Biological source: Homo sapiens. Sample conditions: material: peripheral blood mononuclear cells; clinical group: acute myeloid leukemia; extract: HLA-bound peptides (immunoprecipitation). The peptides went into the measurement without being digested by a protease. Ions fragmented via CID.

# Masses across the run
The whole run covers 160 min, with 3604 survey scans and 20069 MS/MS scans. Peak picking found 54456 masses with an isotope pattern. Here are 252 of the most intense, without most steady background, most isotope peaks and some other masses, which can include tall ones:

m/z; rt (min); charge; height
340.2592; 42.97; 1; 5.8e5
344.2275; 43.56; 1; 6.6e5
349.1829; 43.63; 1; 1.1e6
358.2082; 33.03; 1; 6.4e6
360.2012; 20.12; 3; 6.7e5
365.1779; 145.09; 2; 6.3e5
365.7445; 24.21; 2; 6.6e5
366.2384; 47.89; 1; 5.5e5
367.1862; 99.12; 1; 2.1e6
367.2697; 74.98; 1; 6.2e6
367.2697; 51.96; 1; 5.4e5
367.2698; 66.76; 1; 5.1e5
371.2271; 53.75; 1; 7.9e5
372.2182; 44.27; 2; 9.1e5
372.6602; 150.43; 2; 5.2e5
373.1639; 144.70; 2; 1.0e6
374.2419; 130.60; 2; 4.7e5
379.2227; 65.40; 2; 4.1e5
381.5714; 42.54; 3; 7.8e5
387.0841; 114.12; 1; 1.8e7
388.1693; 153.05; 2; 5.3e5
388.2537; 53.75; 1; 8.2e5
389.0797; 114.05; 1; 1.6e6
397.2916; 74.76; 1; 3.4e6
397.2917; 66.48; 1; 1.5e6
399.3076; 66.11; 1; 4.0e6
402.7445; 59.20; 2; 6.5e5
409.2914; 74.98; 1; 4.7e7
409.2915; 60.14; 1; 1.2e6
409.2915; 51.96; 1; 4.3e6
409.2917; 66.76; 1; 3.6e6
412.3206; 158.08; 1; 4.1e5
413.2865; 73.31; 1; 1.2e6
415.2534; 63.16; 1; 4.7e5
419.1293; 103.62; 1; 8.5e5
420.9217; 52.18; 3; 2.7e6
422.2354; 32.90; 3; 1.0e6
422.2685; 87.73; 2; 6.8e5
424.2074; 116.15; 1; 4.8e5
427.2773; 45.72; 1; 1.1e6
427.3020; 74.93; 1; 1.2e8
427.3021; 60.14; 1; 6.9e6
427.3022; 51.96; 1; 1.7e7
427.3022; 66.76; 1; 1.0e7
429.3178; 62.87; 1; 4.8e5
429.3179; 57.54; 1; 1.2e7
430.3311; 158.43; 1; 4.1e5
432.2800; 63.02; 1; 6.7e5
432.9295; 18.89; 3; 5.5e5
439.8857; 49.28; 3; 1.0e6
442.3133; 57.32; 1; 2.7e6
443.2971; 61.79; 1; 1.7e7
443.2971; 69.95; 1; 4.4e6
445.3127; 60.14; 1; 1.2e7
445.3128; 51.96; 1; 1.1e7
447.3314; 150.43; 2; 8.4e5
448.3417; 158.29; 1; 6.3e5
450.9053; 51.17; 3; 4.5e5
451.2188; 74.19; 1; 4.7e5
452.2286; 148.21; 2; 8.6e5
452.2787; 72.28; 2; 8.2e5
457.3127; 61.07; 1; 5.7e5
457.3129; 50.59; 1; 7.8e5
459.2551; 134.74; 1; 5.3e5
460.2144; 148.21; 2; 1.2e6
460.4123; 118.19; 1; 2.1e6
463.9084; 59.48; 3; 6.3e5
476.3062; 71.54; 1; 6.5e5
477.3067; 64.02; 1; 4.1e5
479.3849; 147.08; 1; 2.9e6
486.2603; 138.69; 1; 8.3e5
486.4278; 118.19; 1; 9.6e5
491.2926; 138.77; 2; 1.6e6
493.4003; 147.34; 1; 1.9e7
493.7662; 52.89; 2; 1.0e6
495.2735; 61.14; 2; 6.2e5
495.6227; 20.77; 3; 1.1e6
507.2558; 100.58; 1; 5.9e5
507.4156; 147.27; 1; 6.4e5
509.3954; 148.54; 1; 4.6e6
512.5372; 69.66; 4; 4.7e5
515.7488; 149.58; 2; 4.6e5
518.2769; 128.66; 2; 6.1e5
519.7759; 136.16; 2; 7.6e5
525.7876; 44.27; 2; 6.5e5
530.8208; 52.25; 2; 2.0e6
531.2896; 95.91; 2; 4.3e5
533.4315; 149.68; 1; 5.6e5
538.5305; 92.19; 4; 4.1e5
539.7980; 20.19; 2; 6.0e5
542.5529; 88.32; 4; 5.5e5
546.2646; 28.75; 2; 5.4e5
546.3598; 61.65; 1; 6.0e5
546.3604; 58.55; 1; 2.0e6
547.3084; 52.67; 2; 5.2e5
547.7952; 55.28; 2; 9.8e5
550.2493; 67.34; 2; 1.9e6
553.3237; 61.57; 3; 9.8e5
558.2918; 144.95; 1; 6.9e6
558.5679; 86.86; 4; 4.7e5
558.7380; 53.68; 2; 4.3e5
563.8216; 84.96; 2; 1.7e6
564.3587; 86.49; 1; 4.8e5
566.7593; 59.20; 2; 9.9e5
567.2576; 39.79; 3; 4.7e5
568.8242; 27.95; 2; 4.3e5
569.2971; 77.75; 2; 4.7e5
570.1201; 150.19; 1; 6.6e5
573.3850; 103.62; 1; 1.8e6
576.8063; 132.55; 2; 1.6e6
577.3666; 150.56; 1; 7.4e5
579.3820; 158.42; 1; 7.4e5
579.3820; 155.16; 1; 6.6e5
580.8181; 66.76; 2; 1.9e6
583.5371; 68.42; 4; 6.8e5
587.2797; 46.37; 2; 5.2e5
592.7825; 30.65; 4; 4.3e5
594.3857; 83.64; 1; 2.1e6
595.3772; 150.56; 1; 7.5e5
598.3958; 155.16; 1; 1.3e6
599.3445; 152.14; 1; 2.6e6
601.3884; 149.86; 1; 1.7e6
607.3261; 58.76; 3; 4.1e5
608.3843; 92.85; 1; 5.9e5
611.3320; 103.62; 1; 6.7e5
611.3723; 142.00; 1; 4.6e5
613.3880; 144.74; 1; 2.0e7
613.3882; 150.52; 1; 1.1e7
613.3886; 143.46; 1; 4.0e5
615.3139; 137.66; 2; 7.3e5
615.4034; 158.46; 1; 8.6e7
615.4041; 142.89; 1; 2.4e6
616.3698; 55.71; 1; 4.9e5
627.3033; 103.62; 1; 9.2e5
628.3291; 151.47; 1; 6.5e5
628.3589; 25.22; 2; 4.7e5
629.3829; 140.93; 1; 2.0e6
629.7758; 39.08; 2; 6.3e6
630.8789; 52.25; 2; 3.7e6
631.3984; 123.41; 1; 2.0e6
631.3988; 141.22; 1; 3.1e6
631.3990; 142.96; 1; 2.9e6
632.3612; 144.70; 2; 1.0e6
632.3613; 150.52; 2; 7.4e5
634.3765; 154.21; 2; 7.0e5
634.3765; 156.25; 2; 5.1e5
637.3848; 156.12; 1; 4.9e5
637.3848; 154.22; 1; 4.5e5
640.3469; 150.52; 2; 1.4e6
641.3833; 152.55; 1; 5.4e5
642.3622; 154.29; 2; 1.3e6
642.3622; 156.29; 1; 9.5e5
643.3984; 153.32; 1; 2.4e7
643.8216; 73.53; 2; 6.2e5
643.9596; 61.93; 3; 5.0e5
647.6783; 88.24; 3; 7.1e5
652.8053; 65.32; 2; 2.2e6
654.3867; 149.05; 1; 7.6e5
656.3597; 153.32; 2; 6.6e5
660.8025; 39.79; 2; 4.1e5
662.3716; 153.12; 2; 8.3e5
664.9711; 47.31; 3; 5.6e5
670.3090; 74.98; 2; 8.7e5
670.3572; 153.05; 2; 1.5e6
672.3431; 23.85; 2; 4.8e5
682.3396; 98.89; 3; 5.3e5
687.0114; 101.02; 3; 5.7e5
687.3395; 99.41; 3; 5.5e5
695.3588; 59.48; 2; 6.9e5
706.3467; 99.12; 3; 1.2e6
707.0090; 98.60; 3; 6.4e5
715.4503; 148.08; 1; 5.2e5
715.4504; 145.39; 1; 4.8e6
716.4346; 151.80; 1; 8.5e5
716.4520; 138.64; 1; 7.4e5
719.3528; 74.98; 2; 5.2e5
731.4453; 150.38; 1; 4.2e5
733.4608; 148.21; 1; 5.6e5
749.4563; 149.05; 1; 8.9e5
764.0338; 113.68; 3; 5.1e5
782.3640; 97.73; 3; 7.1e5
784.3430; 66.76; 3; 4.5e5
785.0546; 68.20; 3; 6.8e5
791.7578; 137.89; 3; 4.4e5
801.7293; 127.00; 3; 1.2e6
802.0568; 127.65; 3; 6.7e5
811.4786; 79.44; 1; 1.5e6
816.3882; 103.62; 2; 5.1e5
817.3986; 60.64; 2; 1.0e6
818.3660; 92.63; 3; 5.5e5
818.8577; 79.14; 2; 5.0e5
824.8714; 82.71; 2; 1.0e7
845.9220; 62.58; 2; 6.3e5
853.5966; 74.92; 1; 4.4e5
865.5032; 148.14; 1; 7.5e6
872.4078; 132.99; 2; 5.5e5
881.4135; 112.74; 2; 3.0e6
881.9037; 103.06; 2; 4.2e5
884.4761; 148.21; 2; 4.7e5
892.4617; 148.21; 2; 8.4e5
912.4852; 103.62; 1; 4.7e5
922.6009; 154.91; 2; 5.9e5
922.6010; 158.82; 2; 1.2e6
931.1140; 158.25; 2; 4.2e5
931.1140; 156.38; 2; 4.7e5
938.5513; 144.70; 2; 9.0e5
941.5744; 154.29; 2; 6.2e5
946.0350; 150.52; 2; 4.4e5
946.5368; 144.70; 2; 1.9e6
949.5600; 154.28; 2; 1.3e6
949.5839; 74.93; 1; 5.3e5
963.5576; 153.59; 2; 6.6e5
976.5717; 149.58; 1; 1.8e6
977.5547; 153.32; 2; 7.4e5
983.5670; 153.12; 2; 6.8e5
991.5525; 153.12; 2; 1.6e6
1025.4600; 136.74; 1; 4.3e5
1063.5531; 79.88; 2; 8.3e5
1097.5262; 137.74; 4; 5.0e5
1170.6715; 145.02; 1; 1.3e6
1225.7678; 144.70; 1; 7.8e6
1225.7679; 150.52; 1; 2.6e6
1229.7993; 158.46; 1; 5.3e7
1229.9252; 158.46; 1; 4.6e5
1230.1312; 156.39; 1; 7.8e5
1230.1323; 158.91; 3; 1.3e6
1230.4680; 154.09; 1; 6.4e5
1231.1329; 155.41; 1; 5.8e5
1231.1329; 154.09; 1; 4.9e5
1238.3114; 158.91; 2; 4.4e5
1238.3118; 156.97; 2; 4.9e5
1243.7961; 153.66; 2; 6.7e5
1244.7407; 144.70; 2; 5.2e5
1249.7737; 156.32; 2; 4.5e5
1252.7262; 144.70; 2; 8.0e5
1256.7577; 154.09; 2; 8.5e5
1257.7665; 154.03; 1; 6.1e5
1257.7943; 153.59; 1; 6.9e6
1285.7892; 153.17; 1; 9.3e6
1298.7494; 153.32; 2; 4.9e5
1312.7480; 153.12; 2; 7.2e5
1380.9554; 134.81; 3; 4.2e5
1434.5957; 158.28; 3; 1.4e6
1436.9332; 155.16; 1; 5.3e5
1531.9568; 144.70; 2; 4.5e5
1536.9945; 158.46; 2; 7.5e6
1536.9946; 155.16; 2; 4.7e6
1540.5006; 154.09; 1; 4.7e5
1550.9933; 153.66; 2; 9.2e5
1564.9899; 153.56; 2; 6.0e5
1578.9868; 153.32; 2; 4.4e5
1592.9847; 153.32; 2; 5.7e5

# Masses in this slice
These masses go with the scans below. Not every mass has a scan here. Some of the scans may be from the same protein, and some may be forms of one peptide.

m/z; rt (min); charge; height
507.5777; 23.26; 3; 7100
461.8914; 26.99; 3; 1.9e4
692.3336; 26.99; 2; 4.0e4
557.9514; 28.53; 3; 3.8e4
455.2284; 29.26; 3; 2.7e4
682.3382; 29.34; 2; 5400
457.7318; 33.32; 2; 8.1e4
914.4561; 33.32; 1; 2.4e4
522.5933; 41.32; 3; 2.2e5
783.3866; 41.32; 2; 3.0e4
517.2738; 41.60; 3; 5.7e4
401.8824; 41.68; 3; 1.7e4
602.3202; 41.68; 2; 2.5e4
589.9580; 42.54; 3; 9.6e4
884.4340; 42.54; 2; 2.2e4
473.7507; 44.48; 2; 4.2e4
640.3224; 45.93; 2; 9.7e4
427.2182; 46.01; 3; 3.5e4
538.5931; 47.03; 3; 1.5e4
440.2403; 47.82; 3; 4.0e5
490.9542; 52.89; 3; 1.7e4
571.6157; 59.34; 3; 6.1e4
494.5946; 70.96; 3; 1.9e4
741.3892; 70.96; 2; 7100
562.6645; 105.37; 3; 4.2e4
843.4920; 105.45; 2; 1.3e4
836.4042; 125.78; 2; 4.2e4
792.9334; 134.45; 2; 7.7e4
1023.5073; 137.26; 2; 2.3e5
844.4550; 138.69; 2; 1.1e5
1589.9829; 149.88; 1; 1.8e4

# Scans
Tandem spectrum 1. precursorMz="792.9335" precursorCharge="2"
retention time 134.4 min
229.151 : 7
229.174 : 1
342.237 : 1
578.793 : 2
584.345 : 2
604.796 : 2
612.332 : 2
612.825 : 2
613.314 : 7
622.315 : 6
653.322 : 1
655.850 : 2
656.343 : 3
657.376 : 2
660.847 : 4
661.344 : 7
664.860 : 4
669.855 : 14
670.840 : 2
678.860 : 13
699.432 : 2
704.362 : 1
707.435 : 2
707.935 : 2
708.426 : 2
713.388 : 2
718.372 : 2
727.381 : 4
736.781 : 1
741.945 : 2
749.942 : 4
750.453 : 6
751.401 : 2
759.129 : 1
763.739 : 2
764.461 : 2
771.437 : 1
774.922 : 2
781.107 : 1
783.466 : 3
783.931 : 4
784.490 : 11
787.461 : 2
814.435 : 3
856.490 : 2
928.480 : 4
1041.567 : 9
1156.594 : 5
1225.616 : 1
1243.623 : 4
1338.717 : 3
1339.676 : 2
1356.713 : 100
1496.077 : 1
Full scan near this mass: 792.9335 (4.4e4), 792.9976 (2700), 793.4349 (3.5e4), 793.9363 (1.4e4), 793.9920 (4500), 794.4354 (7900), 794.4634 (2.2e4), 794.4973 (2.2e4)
Identified fragments: y2 (229.151), y3 (342.237), b10 2+ (578.793), b5 (584.345), b11-H2O 2+ (613.314), b11 2+ (622.315), y6 (657.376), b12-H2O 2+ (669.855), b12 2+ (678.860), b6 (713.388), b13-H2O 2+ (718.372), b13 2+ (727.381), y7 (771.437), prec-H2O 2+ (783.931), b7 (814.435), b8 (928.480), b9 (1041.567), b10 (1156.594), b11-H2O (1225.616), b11 (1243.623), b12-H2O (1338.717), b12-NH3 (1339.676), b12 (1356.713)
ID: SLNLRETNLDSLPL
Confidence: 99%

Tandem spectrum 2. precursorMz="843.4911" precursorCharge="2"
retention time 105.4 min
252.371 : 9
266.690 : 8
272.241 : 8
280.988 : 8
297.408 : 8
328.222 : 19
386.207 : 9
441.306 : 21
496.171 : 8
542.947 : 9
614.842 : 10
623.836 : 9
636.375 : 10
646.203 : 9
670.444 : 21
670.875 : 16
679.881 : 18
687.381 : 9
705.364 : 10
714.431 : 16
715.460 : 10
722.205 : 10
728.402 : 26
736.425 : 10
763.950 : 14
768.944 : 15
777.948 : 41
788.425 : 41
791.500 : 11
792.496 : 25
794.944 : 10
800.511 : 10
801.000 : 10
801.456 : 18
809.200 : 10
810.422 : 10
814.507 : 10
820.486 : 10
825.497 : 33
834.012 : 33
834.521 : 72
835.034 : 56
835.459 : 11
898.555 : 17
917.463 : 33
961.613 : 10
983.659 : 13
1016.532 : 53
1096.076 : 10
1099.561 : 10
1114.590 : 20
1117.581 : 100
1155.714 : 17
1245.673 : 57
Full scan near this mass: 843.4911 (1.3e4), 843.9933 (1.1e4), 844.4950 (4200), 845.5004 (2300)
Identified fragments: b3 (328.222), y7-NH3 2+ (386.207), b4 (441.306), b6 (670.444), y12-H2O 2+ (670.875), y12 2+ (679.881), y6 (687.381), b13 2+ (728.402), y13 2+ (736.425), b14-H2O 2+ (768.944), b14 2+ (777.948), y7 (788.425), b8 (898.555), y8 (917.463), y9 (1016.532), y10-H2O (1099.561), y10 (1117.581), b10 (1155.714), y11 (1245.673)
ID: TLLIKTVETRDGQVI
Confidence: 99%

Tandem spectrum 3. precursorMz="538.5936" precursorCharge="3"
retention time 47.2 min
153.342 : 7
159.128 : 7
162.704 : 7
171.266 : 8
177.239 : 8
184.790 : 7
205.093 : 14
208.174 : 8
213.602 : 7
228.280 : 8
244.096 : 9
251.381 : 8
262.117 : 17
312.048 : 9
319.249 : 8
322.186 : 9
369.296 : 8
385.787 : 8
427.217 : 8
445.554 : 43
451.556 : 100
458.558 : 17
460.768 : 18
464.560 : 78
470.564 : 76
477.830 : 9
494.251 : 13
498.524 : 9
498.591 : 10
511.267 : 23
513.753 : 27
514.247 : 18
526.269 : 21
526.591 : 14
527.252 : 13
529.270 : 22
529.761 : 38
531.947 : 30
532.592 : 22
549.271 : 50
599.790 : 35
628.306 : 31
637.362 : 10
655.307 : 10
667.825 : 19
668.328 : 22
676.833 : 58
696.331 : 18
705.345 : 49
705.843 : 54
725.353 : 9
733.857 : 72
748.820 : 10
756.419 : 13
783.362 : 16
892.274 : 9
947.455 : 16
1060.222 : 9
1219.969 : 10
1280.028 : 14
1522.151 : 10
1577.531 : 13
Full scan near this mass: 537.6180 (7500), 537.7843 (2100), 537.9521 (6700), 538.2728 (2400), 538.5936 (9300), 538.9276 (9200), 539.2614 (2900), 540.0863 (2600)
Identified fragments: b2 (205.093), b3 (262.117), y13 3+ (451.556), y14 3+ (470.564), y9 2+ (513.753), prec-H2O 3+ (532.592), y10 2+ (549.271), y11 2+ (599.790), y12 2+ (628.306), y13-H2O 2+ (667.825), y13-NH3 2+ (668.328), y13 2+ (676.833), y14-H2O 2+ (696.331), y14 2+ (705.345), y14 2+ iso1 (705.843), y15 2+ (733.857), y7 (783.362)
ID: FGGPGTASRPSSSRSY
Confidence: 98%

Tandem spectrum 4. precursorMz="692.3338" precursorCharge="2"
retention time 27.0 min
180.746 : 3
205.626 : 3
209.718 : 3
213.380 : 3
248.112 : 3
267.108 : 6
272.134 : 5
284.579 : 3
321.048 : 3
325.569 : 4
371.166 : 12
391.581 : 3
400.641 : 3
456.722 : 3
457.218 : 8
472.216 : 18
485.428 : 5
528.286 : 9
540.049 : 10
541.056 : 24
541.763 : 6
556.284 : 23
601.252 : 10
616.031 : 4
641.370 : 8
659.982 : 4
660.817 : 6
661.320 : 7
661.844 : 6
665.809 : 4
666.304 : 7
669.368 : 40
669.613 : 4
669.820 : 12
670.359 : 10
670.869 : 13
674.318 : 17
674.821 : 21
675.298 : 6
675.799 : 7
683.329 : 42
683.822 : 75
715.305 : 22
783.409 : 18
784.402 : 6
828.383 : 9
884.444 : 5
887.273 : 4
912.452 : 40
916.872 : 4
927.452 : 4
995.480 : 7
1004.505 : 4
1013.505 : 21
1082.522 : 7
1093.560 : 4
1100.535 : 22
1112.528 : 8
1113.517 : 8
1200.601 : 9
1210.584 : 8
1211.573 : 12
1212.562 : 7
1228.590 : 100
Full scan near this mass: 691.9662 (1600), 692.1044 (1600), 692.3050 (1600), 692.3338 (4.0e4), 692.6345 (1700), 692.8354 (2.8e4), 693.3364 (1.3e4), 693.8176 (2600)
Identified fragments: y2-NH3 (267.108), b2 (272.134), y3 (371.166), b8 2+ (456.722), b4 (457.218), y4 (472.216), a5 (528.286), b10-H2O 2+ (541.763), b5 (556.284), y5 (601.252), a6 (641.370), b6 (669.368), prec-H2O 2+ (683.329), prec-NH3 2+ (683.822), y6 (715.305), b7 (783.409), y7 (828.383), b8 (912.452), y8 (927.452), b9-H2O (995.480), b9 (1013.505), b10-H2O (1082.522), b10 (1100.535), y10 (1112.528), a11 (1200.601), b11-H2O (1210.584), b11-NH3 (1211.573), b11 (1228.590)
ID: RDGQVINETSQH
Confidence: 99%

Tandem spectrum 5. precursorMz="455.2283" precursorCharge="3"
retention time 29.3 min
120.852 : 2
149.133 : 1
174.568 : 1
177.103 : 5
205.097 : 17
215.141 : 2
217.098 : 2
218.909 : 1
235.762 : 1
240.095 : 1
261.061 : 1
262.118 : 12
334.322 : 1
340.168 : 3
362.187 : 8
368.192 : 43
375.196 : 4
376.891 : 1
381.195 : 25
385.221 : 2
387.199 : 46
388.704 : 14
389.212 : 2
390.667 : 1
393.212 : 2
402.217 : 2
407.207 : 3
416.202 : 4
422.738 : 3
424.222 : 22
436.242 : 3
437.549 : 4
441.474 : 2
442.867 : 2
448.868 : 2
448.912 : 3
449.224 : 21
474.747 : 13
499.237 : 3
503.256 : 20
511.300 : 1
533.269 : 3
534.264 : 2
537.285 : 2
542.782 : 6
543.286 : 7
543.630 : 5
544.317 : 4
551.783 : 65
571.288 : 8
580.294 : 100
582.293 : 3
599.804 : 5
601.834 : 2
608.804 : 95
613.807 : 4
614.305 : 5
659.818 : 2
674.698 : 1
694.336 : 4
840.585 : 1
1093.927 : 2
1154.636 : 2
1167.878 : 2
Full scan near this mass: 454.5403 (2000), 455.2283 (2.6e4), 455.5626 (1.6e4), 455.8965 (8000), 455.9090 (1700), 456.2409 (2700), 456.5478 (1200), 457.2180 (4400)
Compared with scan 3, this peptide measures about 250.10 Da lighter. The peaks in common include scan 3's b2 and b3. Shifted by that mass, divided by the ion's charge: scan 3's y7 to 533.269 (y5 here), y9 2+ to 388.704 (y7 2+ here), y10 2+ to 424.222 (y8 2+ here), y11 2+ to 474.747 (y9 2+ here), y12 2+ to 503.256 (y10 2+ here).
Identified fragments: a2 (177.103), b2 (205.097), b3 (262.118), y11 3+ (368.192), y12 3+ (387.199), y7 2+ (388.704), b9-H2O 2+ (407.207), y8 2+ (424.222), prec-H2O 3+ (449.224), y9 2+ (474.747), y10 2+ (503.256), y5 (533.269), y11-H2O 2+ (542.782), y11-H2O 2+ iso1 (543.286), y11 2+ (551.783), y12-H2O 2+ (571.288), y12 2+ (580.294), y13-H2O 2+ (599.804), y13 2+ (608.804)
ID: FGGPGTASRPSSSR
Confidence: 99%

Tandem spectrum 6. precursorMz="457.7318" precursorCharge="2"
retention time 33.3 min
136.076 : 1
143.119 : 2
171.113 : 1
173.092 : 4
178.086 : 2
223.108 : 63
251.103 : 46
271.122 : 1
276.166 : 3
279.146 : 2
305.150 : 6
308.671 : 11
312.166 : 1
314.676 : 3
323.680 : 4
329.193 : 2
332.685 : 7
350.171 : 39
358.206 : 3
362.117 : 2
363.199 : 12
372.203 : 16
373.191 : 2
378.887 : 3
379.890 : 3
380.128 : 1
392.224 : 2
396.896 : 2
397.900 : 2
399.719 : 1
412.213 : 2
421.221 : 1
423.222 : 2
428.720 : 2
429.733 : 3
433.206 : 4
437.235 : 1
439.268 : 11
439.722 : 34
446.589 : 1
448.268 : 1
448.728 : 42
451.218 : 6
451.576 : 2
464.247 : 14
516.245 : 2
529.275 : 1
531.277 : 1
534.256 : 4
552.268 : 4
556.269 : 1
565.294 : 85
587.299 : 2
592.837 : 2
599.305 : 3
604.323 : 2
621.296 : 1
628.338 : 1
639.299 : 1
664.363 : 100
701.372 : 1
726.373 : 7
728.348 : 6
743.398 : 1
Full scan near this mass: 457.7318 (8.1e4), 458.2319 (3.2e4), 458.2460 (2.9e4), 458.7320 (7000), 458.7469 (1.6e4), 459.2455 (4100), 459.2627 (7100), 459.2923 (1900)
Identified fragments: immonium Y (136.076), a2 (223.108), b2 (251.103), y2 (276.166), y6-H2O 2+ (323.680), y6 2+ (332.685), b3 (350.171), y3 (363.199), a4 (423.222), b4-H2O (433.206), prec-H2O 2+ (448.728), b4 (451.218), y4 (464.247), b5-H2O (534.256), b5 (552.268), y5 (565.294), b6 (639.299), y6 (664.363)
ID: SYVTTSTR
Confidence: 98%

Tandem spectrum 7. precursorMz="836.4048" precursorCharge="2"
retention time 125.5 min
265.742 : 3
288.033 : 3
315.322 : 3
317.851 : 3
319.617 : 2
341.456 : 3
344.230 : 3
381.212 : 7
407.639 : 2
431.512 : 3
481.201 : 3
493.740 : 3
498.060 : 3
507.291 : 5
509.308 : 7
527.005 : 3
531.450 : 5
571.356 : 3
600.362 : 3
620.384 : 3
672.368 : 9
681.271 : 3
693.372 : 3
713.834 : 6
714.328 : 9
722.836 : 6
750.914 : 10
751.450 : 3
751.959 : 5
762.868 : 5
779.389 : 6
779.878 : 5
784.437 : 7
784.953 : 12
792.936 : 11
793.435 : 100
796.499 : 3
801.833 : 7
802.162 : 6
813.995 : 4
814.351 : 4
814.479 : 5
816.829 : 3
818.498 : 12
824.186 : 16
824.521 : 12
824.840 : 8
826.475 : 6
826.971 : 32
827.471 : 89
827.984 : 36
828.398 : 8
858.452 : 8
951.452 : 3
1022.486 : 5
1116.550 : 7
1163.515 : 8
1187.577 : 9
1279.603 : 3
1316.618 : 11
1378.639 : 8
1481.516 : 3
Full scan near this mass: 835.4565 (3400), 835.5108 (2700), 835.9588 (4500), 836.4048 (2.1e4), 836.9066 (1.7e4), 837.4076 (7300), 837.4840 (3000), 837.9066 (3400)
Identified fragments: y3 (381.212), y4 (509.308), y5 (672.368), y11-H2O 2+ (713.834), y11-NH3 2+ (714.328), y11 2+ (722.836), y12 2+ (779.389), b7 (814.351), y6 (858.452), y8 (1116.550), b9 (1163.515), y9 (1187.577), y10 (1316.618), b11 (1378.639)
ID: NLQEAEEWYKSKF
Confidence: 99%

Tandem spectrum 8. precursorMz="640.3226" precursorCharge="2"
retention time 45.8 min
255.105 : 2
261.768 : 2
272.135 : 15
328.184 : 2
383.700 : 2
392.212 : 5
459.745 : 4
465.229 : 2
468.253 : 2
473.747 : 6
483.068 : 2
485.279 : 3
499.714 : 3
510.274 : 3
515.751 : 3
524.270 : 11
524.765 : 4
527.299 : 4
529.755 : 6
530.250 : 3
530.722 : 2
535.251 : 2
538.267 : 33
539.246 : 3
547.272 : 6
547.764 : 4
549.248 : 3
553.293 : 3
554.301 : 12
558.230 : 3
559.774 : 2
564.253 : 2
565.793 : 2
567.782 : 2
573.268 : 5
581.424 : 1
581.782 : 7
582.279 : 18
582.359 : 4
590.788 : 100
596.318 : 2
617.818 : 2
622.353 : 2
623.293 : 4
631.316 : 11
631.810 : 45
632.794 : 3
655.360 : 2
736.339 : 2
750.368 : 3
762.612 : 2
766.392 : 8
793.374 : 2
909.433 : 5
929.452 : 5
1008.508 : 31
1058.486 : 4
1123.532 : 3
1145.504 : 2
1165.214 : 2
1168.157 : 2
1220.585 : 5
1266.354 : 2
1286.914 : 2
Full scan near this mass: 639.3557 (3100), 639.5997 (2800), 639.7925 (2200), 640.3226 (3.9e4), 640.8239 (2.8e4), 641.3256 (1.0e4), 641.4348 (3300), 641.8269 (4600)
Identified fragments: b2-NH3 (255.105), b2 (272.135), b5 2+ (328.184), b6-NH3 2+ (383.700), b6 2+ (392.212), b7-NH3 2+ (465.229), b7 2+ (473.747), b4-NH3 (510.274), b4 (527.299), b8-NH3 2+ (529.755), b8 2+ (538.267), b9-NH3 2+ (573.268), b9 2+ (581.782), prec-H2O 2+ (631.316), prec-NH3 2+ (631.810), b5 (655.360), b6-NH3 (766.392), y7 (909.433), b7-NH3 (929.452), y8 (1008.508), b8-NH3 (1058.486), y9 (1123.532)
ID: RDVRQQYESV
Confidence: 99%

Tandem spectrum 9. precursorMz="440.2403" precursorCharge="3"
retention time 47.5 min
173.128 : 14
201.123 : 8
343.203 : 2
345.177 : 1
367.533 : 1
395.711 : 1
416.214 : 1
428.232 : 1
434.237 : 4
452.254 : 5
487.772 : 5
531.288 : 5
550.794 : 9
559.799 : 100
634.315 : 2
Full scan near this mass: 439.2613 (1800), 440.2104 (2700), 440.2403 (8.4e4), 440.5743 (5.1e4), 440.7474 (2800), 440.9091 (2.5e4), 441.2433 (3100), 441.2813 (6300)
Identified fragments: a2 (173.128), b2 (201.123), b7 2+ (343.203), b4 (345.177), y7 2+ (395.711), b5 (416.214), prec-H2O 3+ (434.237), y8 2+ (452.254), y9 2+ (487.772), y10 2+ (531.288), y11-H2O 2+ (550.794), y11 2+ (559.799), y6 (634.315)
ID: SLGSALRPSTSRS
Confidence: 99%

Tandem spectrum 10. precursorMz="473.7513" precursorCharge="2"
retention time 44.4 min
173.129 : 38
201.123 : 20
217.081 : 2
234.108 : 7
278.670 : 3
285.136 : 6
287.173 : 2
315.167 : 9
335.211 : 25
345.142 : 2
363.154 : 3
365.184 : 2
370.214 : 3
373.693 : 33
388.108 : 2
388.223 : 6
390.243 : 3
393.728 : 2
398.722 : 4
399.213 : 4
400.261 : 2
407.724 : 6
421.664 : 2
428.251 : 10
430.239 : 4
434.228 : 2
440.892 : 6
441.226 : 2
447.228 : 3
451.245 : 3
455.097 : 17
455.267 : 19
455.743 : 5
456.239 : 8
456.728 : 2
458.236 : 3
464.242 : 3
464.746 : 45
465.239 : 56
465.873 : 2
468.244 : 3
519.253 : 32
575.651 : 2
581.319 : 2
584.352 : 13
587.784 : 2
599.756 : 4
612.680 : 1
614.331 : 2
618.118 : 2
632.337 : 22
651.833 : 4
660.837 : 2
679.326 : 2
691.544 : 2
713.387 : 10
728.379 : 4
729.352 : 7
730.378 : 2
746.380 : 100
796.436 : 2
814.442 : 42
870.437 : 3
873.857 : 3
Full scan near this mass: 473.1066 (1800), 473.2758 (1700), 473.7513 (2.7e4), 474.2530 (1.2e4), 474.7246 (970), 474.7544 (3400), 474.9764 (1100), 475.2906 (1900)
Compared with scan 1, this peptide measures about 638.36 Da lighter. Recurring here: that scan's b5, b6 and b7.
Identified fragments: a2 (173.129), b2 (201.123), y2-NH3 (217.081), y2 (234.108), a3 (287.173), b3 (315.167), y3-H2O (345.142), y3 (363.154), y6-NH3 2+ (365.184), y6 2+ (373.693), b7-H2O 2+ (398.722), b7-NH3 2+ (399.213), b7 2+ (407.724), b4 (428.251), y7 2+ (430.239), prec-H2O 2+ (464.746), prec-NH3 2+ (465.239), y4 (519.253), b5 (584.352), y5-H2O (614.331), y5 (632.337), b6 (713.387), y6-NH3 (729.352), y6 (746.380), b7-H2O (796.436), b7 (814.442)
ID: SLNLRETN
Confidence: 99%

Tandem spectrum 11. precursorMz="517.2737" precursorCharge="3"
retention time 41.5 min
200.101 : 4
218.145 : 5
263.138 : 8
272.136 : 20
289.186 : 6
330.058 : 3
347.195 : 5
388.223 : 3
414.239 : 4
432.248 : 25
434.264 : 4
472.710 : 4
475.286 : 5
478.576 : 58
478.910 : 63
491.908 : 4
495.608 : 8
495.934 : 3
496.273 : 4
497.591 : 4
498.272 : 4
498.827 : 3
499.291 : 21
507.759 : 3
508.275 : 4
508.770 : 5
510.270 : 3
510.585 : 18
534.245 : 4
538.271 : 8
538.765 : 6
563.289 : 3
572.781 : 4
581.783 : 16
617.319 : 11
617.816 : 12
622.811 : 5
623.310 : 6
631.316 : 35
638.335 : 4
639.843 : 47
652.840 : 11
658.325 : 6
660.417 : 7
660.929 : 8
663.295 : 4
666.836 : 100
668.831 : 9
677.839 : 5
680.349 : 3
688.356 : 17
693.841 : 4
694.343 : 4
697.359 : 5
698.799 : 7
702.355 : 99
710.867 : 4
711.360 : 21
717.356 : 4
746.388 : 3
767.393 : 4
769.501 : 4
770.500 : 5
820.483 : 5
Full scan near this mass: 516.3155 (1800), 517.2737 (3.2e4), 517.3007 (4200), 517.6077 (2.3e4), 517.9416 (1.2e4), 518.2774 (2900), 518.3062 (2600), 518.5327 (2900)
Relative to scan 8, the neutral mass is about 270.17 Da heavier. Shared peaks include that scan's b2, b8 2+ and b9 2+.
Identified fragments: b2 (272.136), y3 (289.186), y5 (475.286), b8 2+ (538.271), b9-H2O 2+ (572.781), b9 2+ (581.783), b10 2+ (631.316), b5-NH3 (638.335), y11 2+ (639.843), b11-NH3 2+ (658.325), b11 2+ (666.836), y12-H2O 2+ (688.356), b12-NH3 2+ (693.841), b12-NH3 2+ iso1 (694.343), y12 2+ (697.359), b12 2+ (702.355), y7 (767.393)
ID: RDVRQQYESVAAK
Confidence: 99%

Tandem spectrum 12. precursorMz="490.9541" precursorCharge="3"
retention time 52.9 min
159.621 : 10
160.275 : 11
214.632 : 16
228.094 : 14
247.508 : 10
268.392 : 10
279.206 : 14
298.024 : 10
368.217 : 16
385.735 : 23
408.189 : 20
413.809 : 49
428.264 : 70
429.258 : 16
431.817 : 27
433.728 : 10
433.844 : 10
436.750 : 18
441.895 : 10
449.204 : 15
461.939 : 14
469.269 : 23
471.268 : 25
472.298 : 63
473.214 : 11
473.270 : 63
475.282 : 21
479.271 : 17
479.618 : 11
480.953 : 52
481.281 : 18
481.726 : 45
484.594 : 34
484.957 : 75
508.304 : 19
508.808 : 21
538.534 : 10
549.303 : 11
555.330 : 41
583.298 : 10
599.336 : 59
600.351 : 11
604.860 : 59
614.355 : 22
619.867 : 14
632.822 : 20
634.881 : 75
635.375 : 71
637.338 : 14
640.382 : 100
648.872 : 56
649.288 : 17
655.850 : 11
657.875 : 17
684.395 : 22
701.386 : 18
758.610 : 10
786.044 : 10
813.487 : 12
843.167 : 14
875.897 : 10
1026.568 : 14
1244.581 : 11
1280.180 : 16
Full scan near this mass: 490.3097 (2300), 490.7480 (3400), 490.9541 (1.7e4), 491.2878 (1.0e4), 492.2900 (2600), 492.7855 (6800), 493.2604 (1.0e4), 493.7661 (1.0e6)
Identified fragments: y4 2+ (214.632), b3-H2O (228.094), b7 2+ (385.735), y4 (428.264), b8 2+ (429.258), prec-H2O 3+ (484.957), y10-NH3 2+ (555.330), b12 2+ (599.336), y11-NH3 2+ (604.860), b6 (614.355), y12-NH3 2+ (640.382), b13 2+ (648.872), y7 (701.386), b10-NH3 (1026.568)
ID: SSAVRLRSSVPGVR
Confidence: 90%

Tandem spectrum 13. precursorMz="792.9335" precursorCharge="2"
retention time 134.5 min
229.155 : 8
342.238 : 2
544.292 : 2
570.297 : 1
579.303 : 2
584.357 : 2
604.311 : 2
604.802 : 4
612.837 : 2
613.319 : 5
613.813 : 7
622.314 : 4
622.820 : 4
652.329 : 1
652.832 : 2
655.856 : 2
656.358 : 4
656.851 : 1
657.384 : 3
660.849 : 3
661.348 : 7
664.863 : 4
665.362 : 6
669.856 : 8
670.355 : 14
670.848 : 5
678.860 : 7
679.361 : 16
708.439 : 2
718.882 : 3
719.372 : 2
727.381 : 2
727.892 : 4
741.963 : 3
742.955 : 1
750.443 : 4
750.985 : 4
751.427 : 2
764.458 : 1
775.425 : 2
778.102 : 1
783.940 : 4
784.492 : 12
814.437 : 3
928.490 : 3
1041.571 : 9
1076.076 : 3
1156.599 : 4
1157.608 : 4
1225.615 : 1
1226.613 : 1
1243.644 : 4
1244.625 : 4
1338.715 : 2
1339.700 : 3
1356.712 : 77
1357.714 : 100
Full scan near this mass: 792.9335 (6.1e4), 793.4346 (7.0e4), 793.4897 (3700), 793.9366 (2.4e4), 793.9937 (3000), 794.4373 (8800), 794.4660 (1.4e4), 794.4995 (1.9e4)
Same precursor as scan 1 and at about the same time. The peaks in common include that scan's b11, b11 2+, b12, b12 2+, b13 2+, y2, y3 and y6.
Identified fragments: y2 (229.155), y3 (342.238), y5 (544.292), b10-NH3 2+ (570.297), y10 2+ (579.303), b5 (584.357), b11-H2O 2+ (613.319), b11-NH3 2+ (613.813), b11 2+ (622.314), b11 2+ iso1 (622.820), y6 (657.384), b12-H2O 2+ (669.856), b12-NH3 2+ (670.355), b12 2+ (678.860), b13-NH3 2+ (718.882), b13 2+ (727.381), prec-H2O 2+ (783.940), b7 (814.437), b8 (928.490), b9 (1041.571), b10 (1156.599), y10 (1157.608), b11-H2O (1225.615), b11-NH3 (1226.613), b11 (1243.644), b12-H2O (1338.715), b12-NH3 (1339.700), b12 (1356.712), b12 iso1 (1357.714)
ID: SLNLRETNLDSLPL
Confidence: 99%

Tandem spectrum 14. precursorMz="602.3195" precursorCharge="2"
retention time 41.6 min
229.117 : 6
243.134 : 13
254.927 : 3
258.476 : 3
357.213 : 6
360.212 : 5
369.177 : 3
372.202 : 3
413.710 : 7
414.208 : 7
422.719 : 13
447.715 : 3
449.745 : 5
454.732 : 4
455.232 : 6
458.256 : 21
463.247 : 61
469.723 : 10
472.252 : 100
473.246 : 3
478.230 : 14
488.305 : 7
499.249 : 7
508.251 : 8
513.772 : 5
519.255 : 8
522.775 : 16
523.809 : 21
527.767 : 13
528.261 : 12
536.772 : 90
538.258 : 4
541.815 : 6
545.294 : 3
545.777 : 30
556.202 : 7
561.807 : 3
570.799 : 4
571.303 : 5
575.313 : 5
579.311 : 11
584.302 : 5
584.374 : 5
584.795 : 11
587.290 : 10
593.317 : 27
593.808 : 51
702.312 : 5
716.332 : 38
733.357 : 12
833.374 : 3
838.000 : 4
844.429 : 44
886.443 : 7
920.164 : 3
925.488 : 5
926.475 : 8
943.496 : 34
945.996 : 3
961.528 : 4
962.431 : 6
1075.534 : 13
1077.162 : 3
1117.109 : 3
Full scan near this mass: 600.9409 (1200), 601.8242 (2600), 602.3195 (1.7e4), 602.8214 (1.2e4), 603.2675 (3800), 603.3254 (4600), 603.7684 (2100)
Identified fragments: int(VE) (229.117), y2-H2O (243.134), int(EKV) (357.213), y3 (360.212), b3 (372.202), b7-H2O 2+ (413.710), b7-NH3 2+ (414.208), b7 2+ (422.719), b4-H2O (455.232), b8-H2O 2+ (463.247), b8 2+ (472.252), b4 (473.246), y4 (488.305), b9-H2O 2+ (527.767), b9-NH3 2+ (528.261), b9 2+ (536.772), y9 2+ (545.294), b5 (587.290), prec-H2O 2+ (593.317), prec-NH3 2+ (593.808), b6 (716.332), b7 (844.429), b8-H2O (925.488), b8-NH3 (926.475), b8 (943.496)
ID: NTRTNEKVEL
Confidence: 99%

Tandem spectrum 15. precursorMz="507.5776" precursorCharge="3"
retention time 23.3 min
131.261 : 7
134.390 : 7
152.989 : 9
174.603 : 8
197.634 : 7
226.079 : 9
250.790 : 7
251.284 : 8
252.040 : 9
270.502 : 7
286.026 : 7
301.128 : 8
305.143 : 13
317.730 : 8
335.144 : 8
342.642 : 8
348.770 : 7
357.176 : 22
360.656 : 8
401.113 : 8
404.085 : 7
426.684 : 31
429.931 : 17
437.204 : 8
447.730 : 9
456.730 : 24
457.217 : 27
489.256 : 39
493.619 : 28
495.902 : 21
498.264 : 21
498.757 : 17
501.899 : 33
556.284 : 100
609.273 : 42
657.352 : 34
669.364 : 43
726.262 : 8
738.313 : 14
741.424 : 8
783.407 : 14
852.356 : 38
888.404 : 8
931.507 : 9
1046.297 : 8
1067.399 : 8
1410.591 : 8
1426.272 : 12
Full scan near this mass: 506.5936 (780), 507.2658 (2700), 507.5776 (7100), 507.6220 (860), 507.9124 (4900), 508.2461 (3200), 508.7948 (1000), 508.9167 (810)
Compared with scan 4, the neutral mass is about 137.06 Da heavier. Recurring here: scan 4's b4, b5, b6, b7 and b8 2+. Moved by the same mass: that scan's y4 to 609.273 (y5 here), y5 to 738.313 (y6 here), y6 to 852.356 (y7 here).
Identified fragments: y5 2+ (305.143), int(INE) (357.176), y6-H2O 2+ (360.656), y7 2+ (426.684), b8-H2O 2+ (447.730), b8 2+ (456.730), b4 (457.217), prec-NH3 3+ (501.899), b5 (556.284), y5 (609.273), b6 (669.364), y6 (738.313), b7 (783.407), y7 (852.356)
ID: RDGQVINETSQHH
Confidence: 90%

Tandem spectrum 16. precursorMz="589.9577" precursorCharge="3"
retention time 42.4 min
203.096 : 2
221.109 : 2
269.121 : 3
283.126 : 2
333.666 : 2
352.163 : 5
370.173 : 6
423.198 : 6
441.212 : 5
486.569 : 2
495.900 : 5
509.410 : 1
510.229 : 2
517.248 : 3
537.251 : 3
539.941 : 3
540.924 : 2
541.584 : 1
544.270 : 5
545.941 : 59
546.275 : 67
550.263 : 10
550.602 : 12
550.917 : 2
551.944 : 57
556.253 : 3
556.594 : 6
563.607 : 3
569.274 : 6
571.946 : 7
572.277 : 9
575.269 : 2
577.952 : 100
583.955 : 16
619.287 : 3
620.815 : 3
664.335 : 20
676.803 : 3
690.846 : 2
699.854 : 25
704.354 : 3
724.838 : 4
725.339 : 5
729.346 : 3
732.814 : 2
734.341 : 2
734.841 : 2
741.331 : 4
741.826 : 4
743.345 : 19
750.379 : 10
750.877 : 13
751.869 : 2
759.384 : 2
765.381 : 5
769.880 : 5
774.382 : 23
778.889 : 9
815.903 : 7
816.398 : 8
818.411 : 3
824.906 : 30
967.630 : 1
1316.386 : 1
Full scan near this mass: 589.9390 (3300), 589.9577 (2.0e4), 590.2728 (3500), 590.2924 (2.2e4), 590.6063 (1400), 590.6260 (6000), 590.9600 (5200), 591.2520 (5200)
Identified fragments: y2 (221.109), b4 (269.121), b8-H2O 2+ (333.666), b5-H2O (352.163), b5 (370.173), b6-H2O (423.198), b6 (441.212), b7-H2O (510.229), y16 3+ (551.944), prec-H2O 3+ (583.955), y11 2+ (620.815), y12 2+ (664.335), y13-H2O 2+ (690.846), y13 2+ (699.854), b15 2+ (724.838), b15 2+ iso1 (725.339), y14 2+ (750.379), y14 2+ iso1 (750.877), b16-H2O 2+ (765.381), y15-H2O 2+ (769.880), b16 2+ (774.382), y15 2+ (778.889), b17-H2O 2+ (815.903), b17-NH3 2+ (816.398), y16-H2O 2+ (818.411), b17 2+ (824.906)
ID: GGPGTASRPSSSRSYVTT
Confidence: 90%

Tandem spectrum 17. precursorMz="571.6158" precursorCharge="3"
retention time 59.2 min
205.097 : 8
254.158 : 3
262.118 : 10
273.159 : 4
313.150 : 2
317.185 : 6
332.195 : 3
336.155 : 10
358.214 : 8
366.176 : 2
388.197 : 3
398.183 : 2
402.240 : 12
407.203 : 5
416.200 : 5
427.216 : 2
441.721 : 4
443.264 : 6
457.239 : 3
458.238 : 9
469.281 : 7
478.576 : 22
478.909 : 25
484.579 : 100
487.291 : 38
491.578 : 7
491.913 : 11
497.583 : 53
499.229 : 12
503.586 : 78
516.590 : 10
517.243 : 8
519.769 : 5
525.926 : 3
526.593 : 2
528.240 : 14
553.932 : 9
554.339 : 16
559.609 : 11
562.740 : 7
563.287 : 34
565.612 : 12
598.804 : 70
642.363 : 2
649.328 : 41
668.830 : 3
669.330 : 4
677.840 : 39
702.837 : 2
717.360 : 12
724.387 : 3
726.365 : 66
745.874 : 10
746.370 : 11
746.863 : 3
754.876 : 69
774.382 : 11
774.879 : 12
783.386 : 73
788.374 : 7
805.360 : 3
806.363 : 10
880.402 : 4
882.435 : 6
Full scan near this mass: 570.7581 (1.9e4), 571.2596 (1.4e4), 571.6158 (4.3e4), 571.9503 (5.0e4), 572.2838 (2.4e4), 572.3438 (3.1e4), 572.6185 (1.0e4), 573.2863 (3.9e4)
Relative to scan 3, this peptide measures about 99.07 Da heavier. The peaks in common include that scan's b2 and b3. Moved by the same mass, divided by the ion's charge: that scan's y7 to 882.435 (y8 here), y9 2+ to 563.287 (y10 2+ here), y10 2+ to 598.804 (y11 2+ here), y11 2+ to 649.328 (y12 2+ here), y12 2+ to 677.840 (y13 2+ here).
Identified fragments: b2 (205.097), b3 (262.118), int(GPGT) (313.150), b5-H2O (398.183), b9-H2O 2+ (407.203), y8 2+ (441.721), y14 3+ (484.579), b6-H2O (499.229), y15 3+ (503.586), b6 (517.243), y9 2+ (519.769), y10 2+ (563.287), prec-H2O 3+ (565.612), y11 2+ (598.804), y12 2+ (649.328), y13-H2O 2+ (668.830), y13-NH3 2+ (669.330), y13 2+ (677.840), y14-H2O 2+ (717.360), y14 2+ (726.365), y15-H2O 2+ (745.874), y15-H2O 2+ iso1 (746.370), y15 2+ (754.876), y16-H2O 2+ (774.382), y16-NH3 2+ (774.879), y16 2+ (783.386), y8 (882.435)
ID: FGGPGTASRPSSSRSYV
Confidence: 99%

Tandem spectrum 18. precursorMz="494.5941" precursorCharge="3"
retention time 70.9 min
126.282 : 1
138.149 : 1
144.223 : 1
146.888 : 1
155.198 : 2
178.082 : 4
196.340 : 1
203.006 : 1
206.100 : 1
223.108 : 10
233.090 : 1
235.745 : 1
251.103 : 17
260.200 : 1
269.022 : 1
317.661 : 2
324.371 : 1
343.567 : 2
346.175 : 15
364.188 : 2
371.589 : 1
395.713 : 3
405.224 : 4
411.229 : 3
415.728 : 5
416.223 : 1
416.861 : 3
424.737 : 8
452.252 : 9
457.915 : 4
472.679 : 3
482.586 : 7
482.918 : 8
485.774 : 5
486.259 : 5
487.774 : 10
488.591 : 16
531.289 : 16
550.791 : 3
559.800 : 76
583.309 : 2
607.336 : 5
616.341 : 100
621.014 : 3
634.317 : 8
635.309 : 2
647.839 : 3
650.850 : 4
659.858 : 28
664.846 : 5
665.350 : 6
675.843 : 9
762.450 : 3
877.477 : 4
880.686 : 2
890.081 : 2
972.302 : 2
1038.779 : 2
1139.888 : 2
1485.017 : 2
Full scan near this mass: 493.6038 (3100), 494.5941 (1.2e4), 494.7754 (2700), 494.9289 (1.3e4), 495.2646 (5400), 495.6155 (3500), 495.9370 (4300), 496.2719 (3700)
Relative to scan 9, this peptide measures about 163.06 Da heavier. The peaks in common include that scan's y6, y7 2+, y8 2+, y9 2+, y10 2+ and y11 2+. Moved by the same mass, divided by the ion's charge: scan 9's b2 to 364.188 (b3 here), b7 2+ to 424.737 (b8 2+ here).
Identified fragments: a2 (223.108), b2-H2O (233.090), b2 (251.103), y6 2+ (317.661), b3-H2O (346.175), b3 (364.188), y7 2+ (395.713), y12 3+ (411.229), b8-H2O 2+ (415.728), b8-NH3 2+ (416.223), b8 2+ (424.737), y8 2+ (452.252), y9 2+ (487.774), prec-H2O 3+ (488.591), y10 2+ (531.289), y11-H2O 2+ (550.791), y11 2+ (559.800), y12-H2O 2+ (607.336), y12 2+ (616.341), y6 (634.317), y13-H2O 2+ (650.850), y13 2+ (659.858)
ID: YSLGSALRPSTSRS
Confidence: 99%

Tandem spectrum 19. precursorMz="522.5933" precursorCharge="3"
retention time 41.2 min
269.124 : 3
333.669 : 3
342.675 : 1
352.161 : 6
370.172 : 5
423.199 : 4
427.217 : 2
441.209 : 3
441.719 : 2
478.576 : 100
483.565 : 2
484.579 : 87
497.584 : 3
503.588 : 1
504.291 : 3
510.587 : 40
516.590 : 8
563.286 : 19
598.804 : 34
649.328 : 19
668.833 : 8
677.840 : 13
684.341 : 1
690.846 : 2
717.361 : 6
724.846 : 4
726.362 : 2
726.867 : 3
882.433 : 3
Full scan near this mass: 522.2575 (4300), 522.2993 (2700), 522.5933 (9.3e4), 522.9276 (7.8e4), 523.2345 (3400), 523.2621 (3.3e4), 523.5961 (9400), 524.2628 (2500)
Relative to scan 17, the neutral mass is about 147.07 Da lighter. Shared peaks include that scan's y8 2+, y10 2+, y11 2+, y12 2+, y13 2+, y14 2+, y14 3+ and y15 3+. Moved by the same mass: that scan's b6 to 370.172 (b5 here).
Identified fragments: b4 (269.124), b8-H2O 2+ (333.669), b8 2+ (342.675), b5-H2O (352.161), b5 (370.172), b6-H2O (423.199), b6 (441.209), y8 2+ (441.719), y14 3+ (484.579), y15 3+ (503.588), prec-H2O 3+ (516.590), y10 2+ (563.286), y11 2+ (598.804), y12 2+ (649.328), y13-H2O 2+ (668.833), y13 2+ (677.840), b8 (684.341), y14-H2O 2+ (717.361), b15 2+ (724.846), y14 2+ (726.362), y14 2+ iso1 (726.867), y8 (882.433)
ID: GGPGTASRPSSSRSYV
Confidence: 90%

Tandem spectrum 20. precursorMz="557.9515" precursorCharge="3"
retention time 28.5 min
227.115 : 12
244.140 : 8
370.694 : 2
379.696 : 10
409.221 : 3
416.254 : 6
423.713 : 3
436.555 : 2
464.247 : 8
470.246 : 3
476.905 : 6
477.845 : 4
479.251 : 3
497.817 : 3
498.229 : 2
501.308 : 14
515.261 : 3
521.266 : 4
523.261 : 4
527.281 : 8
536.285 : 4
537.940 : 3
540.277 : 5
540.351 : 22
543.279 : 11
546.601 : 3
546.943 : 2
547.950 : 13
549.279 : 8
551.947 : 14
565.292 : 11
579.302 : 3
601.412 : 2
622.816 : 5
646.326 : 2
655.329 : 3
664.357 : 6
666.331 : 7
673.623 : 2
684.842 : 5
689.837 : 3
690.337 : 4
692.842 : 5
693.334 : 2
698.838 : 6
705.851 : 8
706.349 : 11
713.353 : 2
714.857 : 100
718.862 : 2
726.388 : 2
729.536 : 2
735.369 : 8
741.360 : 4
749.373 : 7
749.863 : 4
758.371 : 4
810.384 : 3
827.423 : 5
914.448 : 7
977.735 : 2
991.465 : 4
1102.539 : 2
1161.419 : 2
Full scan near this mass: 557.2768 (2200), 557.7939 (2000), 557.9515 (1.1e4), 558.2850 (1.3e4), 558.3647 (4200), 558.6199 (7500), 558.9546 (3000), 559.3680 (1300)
Relative to scan 6, this peptide measures about 757.38 Da heavier. Recurring here: that scan's y4, y5 and y6.
Identified fragments: b2-NH3 (227.115), b2 (244.140), b7-H2O 2+ (370.694), b7 2+ (379.696), y4 (464.247), y13 3+ (476.905), b5-NH3 (498.229), b5 (515.261), prec-H2O 3+ (551.947), y5 (565.292), y10 2+ (579.302), y11 2+ (622.816), b12-H2O 2+ (646.326), b12 2+ (655.329), y6 (664.357), y12 2+ (666.331), b13-H2O 2+ (689.837), b13-NH3 2+ (690.337), b13 2+ (698.838), y13-H2O 2+ (705.851), y13-NH3 2+ (706.349), y13 2+ (714.857), b7-NH3 (741.360), b14 2+ (749.373), y7-NH3 (810.384), y7 (827.423), y8 (914.448), b9-NH3 (991.465)
ID: SRPSSSRSYVTTSTR
Confidence: 99%

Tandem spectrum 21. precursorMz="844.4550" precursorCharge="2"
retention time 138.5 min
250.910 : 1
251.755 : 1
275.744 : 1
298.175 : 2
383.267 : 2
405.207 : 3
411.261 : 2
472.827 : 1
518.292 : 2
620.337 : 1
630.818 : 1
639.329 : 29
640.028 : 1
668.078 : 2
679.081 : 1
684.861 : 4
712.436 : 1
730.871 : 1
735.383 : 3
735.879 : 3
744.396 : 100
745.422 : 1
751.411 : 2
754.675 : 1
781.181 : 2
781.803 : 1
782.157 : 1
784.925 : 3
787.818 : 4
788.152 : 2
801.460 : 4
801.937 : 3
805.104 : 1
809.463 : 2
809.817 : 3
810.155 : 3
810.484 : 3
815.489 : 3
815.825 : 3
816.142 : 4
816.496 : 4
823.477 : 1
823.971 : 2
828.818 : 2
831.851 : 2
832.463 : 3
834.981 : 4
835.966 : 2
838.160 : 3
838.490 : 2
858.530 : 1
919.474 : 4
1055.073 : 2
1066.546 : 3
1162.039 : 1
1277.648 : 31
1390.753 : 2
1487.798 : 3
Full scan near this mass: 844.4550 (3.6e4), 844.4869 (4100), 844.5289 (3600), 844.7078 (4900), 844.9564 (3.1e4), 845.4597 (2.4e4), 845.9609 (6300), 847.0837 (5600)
Identified fragments: b3 (298.175), a4 (383.267), y3 (405.207), b4 (411.261), y4 (518.292), y11-NH3 2+ (630.818), y11 2+ (639.329), y13-H2O 2+ (735.383), y13-NH3 2+ (735.879), y13 2+ (744.396), y6 (745.422), b7-H2O (751.411), b14 2+ (784.925), y7 (832.463), y8 (919.474), y9 (1066.546), y11 (1277.648), y12 (1390.753), y13 (1487.798)
ID: SLPLPNFSSLNLRET
Confidence: 99%

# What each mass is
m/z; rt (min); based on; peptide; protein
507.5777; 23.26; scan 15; RDGQVINETSQHH; VIM
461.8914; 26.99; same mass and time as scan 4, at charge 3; RDGQVINETSQH; VIM
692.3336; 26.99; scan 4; RDGQVINETSQH; VIM
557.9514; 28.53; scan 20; SRPSSSRSYVTTSTR; VIM
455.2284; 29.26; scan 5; FGGPGTASRPSSSR; VIM
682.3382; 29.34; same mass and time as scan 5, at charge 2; FGGPGTASRPSSSR; VIM
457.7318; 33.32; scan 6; SYVTTSTR; VIM
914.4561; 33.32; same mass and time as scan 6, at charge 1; SYVTTSTR; VIM
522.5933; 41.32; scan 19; GGPGTASRPSSSRSYV; VIM
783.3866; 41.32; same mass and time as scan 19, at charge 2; GGPGTASRPSSSRSYV; VIM
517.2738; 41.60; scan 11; RDVRQQYESVAAK; VIM
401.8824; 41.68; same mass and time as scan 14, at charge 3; NTRTNEKVEL; VIM
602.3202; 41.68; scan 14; NTRTNEKVEL; VIM
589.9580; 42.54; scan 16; GGPGTASRPSSSRSYVTT; VIM
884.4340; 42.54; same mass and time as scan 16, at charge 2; GGPGTASRPSSSRSYVTT; VIM
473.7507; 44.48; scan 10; SLNLRETN; VIM
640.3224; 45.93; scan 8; RDVRQQYESV; VIM
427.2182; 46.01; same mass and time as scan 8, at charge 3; RDVRQQYESV; VIM
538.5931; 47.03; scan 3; FGGPGTASRPSSSRSY; VIM
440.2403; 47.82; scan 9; SLGSALRPSTSRS; VIM
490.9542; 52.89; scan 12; SSAVRLRSSVPGVR; VIM
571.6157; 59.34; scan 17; FGGPGTASRPSSSRSYV; VIM
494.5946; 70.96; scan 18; YSLGSALRPSTSRS; VIM
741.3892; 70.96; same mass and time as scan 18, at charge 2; YSLGSALRPSTSRS; VIM
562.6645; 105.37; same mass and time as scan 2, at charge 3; TLLIKTVETRDGQVI; VIM
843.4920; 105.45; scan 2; TLLIKTVETRDGQVI; VIM
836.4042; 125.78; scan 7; NLQEAEEWYKSKF; VIM
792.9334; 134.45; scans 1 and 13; SLNLRETNLDSLPL; VIM
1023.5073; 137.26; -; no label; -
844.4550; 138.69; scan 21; SLPLPNFSSLNLRET; VIM
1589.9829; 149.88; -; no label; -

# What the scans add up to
- Scans 1, 2, 3, 4, 5, 6, 7, 8, 9, 10, 11, 12, 13, 14, 15, 16, 17, 18, 19, 20 and 21: 20 peptides of Vimentin (VIM, P08670). These scans cover residues 15-36, 38-51, 65-78, 98-107, 270-295, 412-433 and 441-462 of its 466 residues.